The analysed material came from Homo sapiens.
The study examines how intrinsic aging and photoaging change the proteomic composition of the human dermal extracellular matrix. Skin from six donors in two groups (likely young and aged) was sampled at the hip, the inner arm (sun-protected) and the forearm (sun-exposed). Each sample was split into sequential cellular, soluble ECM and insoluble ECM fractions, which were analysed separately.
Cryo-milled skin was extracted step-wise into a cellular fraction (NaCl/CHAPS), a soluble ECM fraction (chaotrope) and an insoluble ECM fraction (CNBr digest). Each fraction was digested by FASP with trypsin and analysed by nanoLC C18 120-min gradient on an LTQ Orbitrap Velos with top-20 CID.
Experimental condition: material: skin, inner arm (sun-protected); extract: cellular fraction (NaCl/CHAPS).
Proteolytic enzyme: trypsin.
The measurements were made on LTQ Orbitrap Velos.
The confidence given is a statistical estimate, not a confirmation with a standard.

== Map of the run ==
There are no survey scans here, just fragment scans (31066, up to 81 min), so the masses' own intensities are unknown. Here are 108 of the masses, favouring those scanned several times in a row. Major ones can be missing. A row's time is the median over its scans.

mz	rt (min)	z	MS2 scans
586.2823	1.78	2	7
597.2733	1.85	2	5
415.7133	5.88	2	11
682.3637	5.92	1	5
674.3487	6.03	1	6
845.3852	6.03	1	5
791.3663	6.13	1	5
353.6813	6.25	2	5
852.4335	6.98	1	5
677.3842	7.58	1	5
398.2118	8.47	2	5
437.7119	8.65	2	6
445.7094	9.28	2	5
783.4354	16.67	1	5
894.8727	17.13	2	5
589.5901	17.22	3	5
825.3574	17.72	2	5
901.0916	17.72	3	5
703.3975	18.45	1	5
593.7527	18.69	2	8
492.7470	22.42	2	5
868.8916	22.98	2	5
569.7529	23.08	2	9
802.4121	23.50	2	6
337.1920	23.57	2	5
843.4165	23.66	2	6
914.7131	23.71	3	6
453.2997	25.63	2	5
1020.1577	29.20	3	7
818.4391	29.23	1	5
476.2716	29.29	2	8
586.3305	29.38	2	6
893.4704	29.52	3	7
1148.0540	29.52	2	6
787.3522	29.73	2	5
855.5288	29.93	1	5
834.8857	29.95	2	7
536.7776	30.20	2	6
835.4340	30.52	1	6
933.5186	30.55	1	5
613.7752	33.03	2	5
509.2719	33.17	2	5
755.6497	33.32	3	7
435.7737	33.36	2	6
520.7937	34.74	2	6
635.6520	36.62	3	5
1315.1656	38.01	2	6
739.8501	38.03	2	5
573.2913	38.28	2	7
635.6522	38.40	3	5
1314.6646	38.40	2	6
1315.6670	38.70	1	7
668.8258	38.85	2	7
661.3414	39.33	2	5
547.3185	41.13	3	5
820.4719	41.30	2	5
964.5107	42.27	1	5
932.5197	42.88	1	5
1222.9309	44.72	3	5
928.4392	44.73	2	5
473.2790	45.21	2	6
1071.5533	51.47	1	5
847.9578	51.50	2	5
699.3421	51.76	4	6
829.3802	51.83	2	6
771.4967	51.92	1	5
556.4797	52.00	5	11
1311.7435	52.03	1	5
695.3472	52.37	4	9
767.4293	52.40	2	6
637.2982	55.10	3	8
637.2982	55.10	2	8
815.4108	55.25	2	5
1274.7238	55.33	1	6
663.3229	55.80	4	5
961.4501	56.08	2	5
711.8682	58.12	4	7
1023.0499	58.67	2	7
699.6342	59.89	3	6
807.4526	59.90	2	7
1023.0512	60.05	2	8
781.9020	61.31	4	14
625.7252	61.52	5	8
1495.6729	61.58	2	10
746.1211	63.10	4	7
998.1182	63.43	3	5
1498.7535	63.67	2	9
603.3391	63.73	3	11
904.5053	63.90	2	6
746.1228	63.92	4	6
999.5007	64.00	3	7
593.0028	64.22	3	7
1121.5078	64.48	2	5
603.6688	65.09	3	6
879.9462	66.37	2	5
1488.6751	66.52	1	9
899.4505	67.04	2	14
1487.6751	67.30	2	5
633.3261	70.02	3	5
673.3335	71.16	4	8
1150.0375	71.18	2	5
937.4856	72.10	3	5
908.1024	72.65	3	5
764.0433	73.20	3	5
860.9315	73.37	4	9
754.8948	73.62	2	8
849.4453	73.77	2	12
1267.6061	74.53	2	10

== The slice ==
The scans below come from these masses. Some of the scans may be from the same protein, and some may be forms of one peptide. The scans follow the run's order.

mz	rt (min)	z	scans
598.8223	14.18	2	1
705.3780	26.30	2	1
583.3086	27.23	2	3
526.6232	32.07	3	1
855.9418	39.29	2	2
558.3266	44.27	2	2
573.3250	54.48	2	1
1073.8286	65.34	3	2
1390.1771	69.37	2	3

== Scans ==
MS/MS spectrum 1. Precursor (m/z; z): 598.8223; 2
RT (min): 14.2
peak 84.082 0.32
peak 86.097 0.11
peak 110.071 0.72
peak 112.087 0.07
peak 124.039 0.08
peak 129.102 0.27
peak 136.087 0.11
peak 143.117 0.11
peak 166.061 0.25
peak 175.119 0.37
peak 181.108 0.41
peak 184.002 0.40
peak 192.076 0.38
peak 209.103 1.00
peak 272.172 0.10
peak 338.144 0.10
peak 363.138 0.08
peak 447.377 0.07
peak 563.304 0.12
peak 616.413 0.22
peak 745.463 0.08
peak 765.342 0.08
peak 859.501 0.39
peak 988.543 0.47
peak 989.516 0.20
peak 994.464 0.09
Peak annotations: 175.12 (y1 +R), 616.41 (y5), 745.46 (y6 +E), 859.50 (y7 +N), 988.54 (y8 +E), 563.30 (y9^2+ +H), 209.10 (b2 +AH), 338.14 (b3 +E), 181.11 (a2), 84.08 (K-NH3 immonium), 86.10 (L/I immonium), 110.07 (H immonium), 112.09 (R-NH3 immonium)
Best candidate: AHENEITKVR
Match confidence: 0.99
Source protein: Decorin (DCN, P07585)

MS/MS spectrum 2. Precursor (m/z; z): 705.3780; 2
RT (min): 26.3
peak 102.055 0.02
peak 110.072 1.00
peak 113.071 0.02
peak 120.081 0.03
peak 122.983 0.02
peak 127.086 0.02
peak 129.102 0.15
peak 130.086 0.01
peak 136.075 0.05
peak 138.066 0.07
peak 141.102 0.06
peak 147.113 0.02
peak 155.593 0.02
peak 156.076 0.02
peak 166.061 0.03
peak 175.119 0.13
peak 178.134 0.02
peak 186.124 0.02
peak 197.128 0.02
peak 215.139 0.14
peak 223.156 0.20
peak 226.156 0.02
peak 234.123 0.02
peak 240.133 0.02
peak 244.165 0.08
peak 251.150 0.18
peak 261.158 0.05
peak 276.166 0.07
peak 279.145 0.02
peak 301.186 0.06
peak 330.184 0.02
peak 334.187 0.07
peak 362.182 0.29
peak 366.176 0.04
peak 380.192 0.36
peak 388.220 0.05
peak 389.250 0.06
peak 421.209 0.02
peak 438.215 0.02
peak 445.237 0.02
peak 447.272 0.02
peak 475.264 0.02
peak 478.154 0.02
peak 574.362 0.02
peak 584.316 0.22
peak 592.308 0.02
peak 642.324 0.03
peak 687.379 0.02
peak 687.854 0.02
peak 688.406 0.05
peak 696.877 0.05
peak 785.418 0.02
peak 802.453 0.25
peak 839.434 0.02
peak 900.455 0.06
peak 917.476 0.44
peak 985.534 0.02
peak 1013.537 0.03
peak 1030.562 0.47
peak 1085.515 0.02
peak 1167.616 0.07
Peak annotations: 175.12 (y1 +R), 276.17 (y2 +T), 389.25 (y3 +L), 574.36 (y4 +K(+57.02)), 688.41 (y5 +N), 802.45 (y6 +N), 917.48 (y7 +D), 1030.56 (y8 +L), 1167.62 (y9 +H), 584.32 (y9^2+), 380.19 (b3 +ELH), 785.42 (y6-NH3), 900.46 (y7-NH3), 1013.54 (y8-NH3), 362.18 (b3-H2O), 475.26 (b4-H2O), 102.06 (a1), 215.14 (a2), 223.16 (LH-CO internal), 251.15 (LH internal), 366.18 (HLD internal), 110.07 (H immonium)
Best candidate: ELHLDNNK(+57.02)LTR
Match confidence: 0.90
Source protein: Decorin (DCN, P07585)

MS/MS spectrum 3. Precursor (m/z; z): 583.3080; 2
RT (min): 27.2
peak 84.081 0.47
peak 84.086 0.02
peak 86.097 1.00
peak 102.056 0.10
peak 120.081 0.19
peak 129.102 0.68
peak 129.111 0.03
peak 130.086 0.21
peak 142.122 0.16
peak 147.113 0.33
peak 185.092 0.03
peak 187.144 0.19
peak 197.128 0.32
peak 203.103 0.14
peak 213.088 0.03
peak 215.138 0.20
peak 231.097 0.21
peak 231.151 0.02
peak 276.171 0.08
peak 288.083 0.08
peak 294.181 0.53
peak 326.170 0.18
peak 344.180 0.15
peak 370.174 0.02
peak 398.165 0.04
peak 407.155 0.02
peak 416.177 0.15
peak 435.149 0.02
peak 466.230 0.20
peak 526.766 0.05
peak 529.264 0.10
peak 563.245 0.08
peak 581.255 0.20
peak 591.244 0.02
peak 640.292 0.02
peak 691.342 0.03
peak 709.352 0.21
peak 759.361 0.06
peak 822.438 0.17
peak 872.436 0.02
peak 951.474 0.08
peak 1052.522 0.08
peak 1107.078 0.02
Peak annotations: 147.11 (y1 +K), 294.18 (y2 +F), 466.23 (y4 +GD), 581.26 (y5 +D), 709.35 (y6 +K), 822.44 (y7 +I), 951.47 (y8 +E), 1052.52 (y9 +T), 526.77 (y9^2+), 215.14 (b2 +IT), 344.18 (b3 +E), 872.44 (b8), 129.10 (y1-H2O), 130.09 (y1-NH3), 276.17 (y2-H2O), 563.25 (y5-H2O), 691.34 (y6-H2O), 197.13 (b2-H2O), 326.17 (b3-H2O), 187.14 (a2), 203.10 (TE-CO internal), 213.09 (TE-H2O internal), 231.10 (TE internal), 288.08 (DGD internal), 416.18 (KDGD internal), 435.15 (DGDF internal), 84.08 (K-NH3 immonium), 86.10 (L/I immonium), 102.06 (E immonium), 120.08 (F immonium)
Best candidate: ITEIKDGDFK
Match confidence: 0.99
Source protein: Decorin (DCN, P07585)

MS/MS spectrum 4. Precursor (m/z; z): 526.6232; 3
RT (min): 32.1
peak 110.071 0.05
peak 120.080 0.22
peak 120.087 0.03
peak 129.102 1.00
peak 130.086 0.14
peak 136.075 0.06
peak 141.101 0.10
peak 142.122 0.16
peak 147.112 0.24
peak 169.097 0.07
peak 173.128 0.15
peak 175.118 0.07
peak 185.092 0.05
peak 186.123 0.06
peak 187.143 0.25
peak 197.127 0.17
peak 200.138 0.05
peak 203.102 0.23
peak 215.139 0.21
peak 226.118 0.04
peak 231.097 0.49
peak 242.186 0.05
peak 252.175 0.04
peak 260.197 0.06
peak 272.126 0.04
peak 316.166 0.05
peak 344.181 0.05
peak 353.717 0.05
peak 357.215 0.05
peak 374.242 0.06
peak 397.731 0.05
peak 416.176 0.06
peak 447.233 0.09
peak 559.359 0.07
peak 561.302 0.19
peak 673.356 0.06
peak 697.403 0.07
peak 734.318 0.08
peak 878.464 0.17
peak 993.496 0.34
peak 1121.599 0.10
Relative to scan 3, this peptide measures about 412.25 Da heavier. The peaks in common include scan 3's b2, b3 and y1. Moved by the same mass: that scan's y4 to 878.46 (y7 here), y5 to 993.50 (y8 here), y6 to 1121.60 (y9 here).
Peak annotations: 147.11 (y1 +K), 260.20 (y2 +L), 374.24 (y3 +N), 559.36 (y4 +K(+57.02)), 353.72 (y5^2+ +F), 878.46 (y7 +GD), 993.50 (y8 +D), 1121.60 (y9 +K), 561.30 (y9^2+), 215.14 (b2 +IT), 344.18 (b3 +E), 129.10 (y1-H2O), 130.09 (y1-NH3), 242.19 (y2-H2O), 357.22 (y3-NH3), 673.36 (y11-H2O^2+), 197.13 (b2-H2O), 187.14 (a2), 203.10 (TE-CO internal), 231.10 (TE internal), 416.18 (KDGD internal), 447.23 (FK(+57.02)N internal), 120.08 (F immonium)
Best candidate: ITEIKDGDFK(+57.02)NLK
Match confidence: 0.90
Source protein: Decorin (DCN, P07585)

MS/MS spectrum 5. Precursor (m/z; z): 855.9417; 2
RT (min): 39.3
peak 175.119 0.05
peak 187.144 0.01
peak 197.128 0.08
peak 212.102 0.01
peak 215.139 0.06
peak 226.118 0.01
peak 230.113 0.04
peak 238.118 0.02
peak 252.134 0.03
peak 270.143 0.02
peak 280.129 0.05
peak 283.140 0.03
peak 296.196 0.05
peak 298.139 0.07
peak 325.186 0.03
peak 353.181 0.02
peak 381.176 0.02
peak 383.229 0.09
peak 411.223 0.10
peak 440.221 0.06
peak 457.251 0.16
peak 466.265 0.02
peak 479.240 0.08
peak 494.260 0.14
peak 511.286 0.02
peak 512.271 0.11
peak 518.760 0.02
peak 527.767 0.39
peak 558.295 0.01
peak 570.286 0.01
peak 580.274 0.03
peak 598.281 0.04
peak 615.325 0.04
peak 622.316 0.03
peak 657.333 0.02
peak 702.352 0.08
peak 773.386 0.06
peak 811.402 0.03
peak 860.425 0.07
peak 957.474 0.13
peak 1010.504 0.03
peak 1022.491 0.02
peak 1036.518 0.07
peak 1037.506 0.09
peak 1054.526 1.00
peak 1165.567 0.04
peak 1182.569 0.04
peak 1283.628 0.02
Peak annotations: 175.12 (y1 +R), 957.47 (y9), 1054.53 (y10 +P), 527.77 (y10^2+), 657.33 (b7), 811.40 (b9 +PG), 1036.52 (b11 +PQ), 518.76 (b11^2+), 1037.51 (y10-NH3), 1165.57 (y12-NH3), 212.10 (GPG internal), 226.12 (PQ internal), 252.13 (PGP internal), 283.14 (GPQ internal)
Best candidate: KQGSQAGPGPQLAQGMR
Match confidence: 0.85
Source protein: Dynein axonemal assembly factor 8 (DNAAF8, Q8IYS4)

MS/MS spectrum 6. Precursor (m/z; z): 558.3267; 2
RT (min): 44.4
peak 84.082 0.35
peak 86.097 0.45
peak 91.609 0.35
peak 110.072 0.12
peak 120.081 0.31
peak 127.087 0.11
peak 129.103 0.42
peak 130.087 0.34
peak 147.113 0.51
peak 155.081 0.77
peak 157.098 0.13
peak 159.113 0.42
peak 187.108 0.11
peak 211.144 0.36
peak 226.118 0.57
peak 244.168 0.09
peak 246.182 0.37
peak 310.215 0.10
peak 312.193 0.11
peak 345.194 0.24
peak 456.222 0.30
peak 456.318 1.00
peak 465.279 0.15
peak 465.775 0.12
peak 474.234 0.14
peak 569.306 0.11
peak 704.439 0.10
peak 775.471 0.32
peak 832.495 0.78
Peak annotations: 147.11 (y1 +K), 246.18 (y2 +V), 456.32 (y4 +PL), 704.44 (y6 +FT), 775.47 (y7 +A), 832.50 (y8 +G), 465.28 (y9^2+ +P), 187.11 (b2 +VS), 129.10 (y1-H2O), 130.09 (y1-NH3), 159.11 (a2), 127.09 (PG-CO internal), 155.08 (PG internal), 211.14 (PL internal), 226.12 (PGA internal), 310.22 (PLV internal), 312.19 (TPL internal), 474.23 (PGAFT internal), 84.08 (K-NH3 immonium), 86.10 (L/I immonium), 120.08 (F immonium)
Best candidate: VSPGAFTPLVK
Match confidence: 0.99
Source protein: Decorin (DCN, P07585)

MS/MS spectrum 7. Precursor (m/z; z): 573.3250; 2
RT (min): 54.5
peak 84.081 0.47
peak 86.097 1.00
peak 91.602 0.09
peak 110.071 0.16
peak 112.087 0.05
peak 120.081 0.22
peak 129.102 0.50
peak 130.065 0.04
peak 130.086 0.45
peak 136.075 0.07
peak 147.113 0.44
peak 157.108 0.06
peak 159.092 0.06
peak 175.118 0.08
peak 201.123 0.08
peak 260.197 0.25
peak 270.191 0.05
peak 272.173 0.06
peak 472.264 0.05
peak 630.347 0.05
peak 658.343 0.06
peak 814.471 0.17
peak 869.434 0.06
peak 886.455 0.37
Peak annotations: 147.11 (y1 +K), 260.20 (y2 +L), 270.19 (b2 +RL), 472.26 (b3 +W(+15.99)), 658.34 (b4 +W), 886.46 (b6 +LD), 129.10 (y1-H2O), 130.09 (y1-NH3), 869.43 (b6-NH3), 630.35 (a4), 84.08 (K-NH3 immonium), 86.10 (L/I immonium), 112.09 (R-NH3 immonium), 159.09 (W immonium)
Best candidate: RLW(+15.99)WLDLK
Match confidence: 0.70
Source protein: Hemopexin (HPX, P02790), if the peptide is right

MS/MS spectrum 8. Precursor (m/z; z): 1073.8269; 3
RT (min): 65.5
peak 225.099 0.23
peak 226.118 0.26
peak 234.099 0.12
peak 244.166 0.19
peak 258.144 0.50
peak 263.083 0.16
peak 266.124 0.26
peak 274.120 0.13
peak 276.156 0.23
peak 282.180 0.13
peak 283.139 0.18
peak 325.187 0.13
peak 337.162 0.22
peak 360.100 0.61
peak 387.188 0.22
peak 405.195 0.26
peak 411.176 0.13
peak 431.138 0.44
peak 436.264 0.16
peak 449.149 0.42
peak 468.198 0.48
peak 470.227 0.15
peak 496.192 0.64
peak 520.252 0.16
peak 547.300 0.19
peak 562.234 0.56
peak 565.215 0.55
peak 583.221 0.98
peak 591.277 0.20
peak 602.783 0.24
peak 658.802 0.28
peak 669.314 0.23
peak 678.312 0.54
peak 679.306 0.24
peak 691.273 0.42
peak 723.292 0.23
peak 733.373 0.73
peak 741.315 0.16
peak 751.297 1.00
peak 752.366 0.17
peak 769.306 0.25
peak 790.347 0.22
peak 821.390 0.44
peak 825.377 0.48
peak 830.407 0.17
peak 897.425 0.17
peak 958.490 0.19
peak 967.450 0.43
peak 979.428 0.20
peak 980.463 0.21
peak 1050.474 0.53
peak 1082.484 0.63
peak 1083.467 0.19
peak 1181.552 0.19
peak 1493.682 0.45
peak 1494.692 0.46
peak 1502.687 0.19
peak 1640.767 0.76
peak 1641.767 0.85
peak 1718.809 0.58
Peak annotations: 276.16 (y2 +EK), 405.20 (y3 +E), 591.28 (y4 +W), 678.31 (y5 +S), 825.38 (y6 +F), 967.45 (y8 +AA), 1082.48 (y9 +D), 1181.55 (y10 +V), 1493.68 (y14), 1718.81 (y16 +PQ), 496.19 (b4), 583.22 (b5 +S), 769.31 (b6 +W), 979.43 (b8 +PI), 1050.47 (b9 +A), 258.14 (y2-H2O), 387.19 (y3-H2O), 565.22 (b5-H2O), 751.30 (b6-H2O), 468.20 (a4), 741.32 (a6), 225.10 (HS internal), 226.12 (PQ internal), 266.12 (HQ internal), 274.12 (SW internal), 282.18 (PIA internal), 283.14 (PQG internal), 337.16 (AHQ internal), 411.18 (WHS internal), 470.23 (PSAVD internal), 547.30 (PIAHQ internal), 733.37 (PIAHQW internal), 1494.69 (y14 M+1)
Best candidate: DGWHSWPIAHQWPQGPSAVDAAFSWEEK
Match confidence: 0.99
Source protein: Hemopexin (HPX, P02790)

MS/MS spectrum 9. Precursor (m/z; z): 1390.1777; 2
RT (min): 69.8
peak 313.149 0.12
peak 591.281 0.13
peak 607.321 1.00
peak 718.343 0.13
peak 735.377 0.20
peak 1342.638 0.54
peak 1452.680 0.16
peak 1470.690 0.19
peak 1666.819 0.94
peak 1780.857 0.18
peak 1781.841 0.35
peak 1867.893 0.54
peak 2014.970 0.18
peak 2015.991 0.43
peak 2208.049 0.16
Peak annotations: 607.32 (y5), 735.38 (y6 +Q), 1342.64 (y10), 1470.69 (y11 +Q), 1666.82 (y13 +PV), 1780.86 (y14 +N), 1867.89 (y15 +S), 2014.97 (y16 +F), 718.34 (y6-NH3), 1452.68 (y11-H2O), 313.15 (QPS internal)
Best candidate: ASYSGVSLFSNPVQYW(+15.99)EIQPSTFR
Match confidence: 0.35
Source protein: Decorin (DCN, P07585), if the peptide is right

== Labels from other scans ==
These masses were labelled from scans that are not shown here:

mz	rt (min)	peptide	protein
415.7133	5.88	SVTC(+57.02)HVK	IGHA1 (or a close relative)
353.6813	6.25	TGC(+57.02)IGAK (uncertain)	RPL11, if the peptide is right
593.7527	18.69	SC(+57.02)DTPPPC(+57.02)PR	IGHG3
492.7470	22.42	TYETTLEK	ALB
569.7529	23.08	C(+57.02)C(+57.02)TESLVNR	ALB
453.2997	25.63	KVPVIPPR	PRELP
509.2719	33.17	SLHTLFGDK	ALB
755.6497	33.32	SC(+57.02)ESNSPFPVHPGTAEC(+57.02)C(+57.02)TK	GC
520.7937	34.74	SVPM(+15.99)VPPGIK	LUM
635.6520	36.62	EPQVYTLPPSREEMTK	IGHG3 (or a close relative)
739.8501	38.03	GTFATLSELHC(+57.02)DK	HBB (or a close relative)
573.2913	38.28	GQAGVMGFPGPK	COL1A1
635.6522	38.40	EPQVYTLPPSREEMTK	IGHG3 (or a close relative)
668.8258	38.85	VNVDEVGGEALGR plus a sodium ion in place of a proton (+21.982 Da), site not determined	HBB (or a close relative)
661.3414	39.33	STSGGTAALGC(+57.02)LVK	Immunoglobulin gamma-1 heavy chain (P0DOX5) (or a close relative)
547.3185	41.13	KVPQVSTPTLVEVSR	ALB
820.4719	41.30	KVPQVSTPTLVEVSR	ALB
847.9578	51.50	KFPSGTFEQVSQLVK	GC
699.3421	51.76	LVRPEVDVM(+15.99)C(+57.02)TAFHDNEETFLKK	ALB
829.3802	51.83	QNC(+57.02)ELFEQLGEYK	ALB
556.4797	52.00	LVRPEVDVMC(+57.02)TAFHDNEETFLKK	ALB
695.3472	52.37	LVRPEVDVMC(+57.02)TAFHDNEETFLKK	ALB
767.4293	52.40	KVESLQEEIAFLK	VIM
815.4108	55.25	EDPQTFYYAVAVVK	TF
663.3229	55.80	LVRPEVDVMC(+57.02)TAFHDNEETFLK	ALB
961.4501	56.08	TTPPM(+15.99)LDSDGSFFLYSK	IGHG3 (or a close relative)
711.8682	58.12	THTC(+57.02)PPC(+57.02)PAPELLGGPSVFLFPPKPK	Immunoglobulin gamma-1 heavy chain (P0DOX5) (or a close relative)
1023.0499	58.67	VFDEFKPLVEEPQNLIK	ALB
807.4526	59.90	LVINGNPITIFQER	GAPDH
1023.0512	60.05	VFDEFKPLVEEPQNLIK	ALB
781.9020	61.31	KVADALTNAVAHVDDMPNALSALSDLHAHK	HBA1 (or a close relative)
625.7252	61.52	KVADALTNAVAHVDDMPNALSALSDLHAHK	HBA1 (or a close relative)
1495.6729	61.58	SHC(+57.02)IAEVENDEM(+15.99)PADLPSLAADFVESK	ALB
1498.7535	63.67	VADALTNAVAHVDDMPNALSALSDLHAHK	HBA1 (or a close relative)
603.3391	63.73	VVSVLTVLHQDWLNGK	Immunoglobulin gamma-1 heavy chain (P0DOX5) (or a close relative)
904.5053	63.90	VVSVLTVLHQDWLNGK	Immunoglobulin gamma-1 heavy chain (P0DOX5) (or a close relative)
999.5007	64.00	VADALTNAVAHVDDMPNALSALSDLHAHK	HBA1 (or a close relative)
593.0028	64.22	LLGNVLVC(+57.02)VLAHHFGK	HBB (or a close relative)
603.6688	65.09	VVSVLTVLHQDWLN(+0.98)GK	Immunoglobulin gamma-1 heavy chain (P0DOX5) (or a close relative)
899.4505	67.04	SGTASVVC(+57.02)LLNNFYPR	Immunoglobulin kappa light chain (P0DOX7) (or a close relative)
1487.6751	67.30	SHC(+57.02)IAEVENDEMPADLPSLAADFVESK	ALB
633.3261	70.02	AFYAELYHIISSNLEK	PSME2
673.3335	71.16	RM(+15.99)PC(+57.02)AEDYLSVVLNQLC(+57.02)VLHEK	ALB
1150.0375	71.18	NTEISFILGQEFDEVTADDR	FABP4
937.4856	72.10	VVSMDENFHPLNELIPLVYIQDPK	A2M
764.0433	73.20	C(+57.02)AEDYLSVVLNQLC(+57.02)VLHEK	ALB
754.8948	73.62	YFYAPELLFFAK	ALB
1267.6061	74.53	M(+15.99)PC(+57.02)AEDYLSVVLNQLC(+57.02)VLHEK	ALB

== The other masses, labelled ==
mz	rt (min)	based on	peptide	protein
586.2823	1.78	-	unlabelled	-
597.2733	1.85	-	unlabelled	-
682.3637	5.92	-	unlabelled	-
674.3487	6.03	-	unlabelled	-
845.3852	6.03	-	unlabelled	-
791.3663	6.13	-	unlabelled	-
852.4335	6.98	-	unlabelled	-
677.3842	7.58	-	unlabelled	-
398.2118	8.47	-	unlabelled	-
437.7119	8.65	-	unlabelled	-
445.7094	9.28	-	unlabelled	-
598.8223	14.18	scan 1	AHENEITKVR	DCN
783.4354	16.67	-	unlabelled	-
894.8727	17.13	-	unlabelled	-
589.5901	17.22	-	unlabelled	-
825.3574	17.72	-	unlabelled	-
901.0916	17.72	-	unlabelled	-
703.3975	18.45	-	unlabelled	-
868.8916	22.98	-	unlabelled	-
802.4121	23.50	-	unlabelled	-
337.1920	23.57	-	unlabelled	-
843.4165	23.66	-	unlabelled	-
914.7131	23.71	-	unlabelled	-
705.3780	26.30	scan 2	ELHLDNNK(+57.02)LTR	DCN
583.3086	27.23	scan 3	ITEIKDGDFK	DCN
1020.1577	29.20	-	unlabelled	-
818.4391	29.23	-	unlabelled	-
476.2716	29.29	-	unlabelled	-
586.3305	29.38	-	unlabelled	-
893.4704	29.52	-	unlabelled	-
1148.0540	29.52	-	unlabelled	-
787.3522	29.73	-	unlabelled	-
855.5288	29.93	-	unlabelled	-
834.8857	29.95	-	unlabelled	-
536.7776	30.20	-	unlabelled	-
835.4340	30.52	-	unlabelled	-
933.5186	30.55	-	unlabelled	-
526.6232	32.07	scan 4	ITEIKDGDFK(+57.02)NLK	DCN
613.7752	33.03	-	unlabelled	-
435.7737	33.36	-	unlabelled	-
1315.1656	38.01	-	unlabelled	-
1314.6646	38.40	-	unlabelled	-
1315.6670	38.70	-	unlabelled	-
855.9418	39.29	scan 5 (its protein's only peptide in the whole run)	KQGSQAGPGPQLAQGMR	DNAAF8 (rests on one peptide)
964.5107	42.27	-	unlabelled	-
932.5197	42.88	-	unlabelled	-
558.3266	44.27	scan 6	VSPGAFTPLVK	DCN
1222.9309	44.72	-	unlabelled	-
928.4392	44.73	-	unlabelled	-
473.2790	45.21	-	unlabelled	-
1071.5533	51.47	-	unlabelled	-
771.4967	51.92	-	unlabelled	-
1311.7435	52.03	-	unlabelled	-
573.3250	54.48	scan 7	RLW(+15.99)WLDLK (uncertain)	HPX, if the peptide is right
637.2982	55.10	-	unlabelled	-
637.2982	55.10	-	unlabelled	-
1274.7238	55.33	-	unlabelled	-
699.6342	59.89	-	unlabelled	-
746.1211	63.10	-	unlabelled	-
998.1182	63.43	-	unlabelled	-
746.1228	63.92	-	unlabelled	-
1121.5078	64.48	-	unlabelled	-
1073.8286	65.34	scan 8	DGWHSWPIAHQWPQGPSAVDAAFSWEEK	HPX
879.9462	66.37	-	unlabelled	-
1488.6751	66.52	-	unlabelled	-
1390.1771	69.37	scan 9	ASYSGVSLFSNPVQYW(+15.99)EIQPSTFR (only a guess)	DCN, if the peptide is right
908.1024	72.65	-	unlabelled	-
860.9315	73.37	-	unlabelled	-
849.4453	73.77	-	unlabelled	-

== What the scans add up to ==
- Scans 1, 2, 3, 4 and 6: 5 peptides of Decorin (DCN, P07585). These scans cover residues 93-105, 120-130, 157-166 and 273-283 of its 359 residues. Scan 9 may belong here too.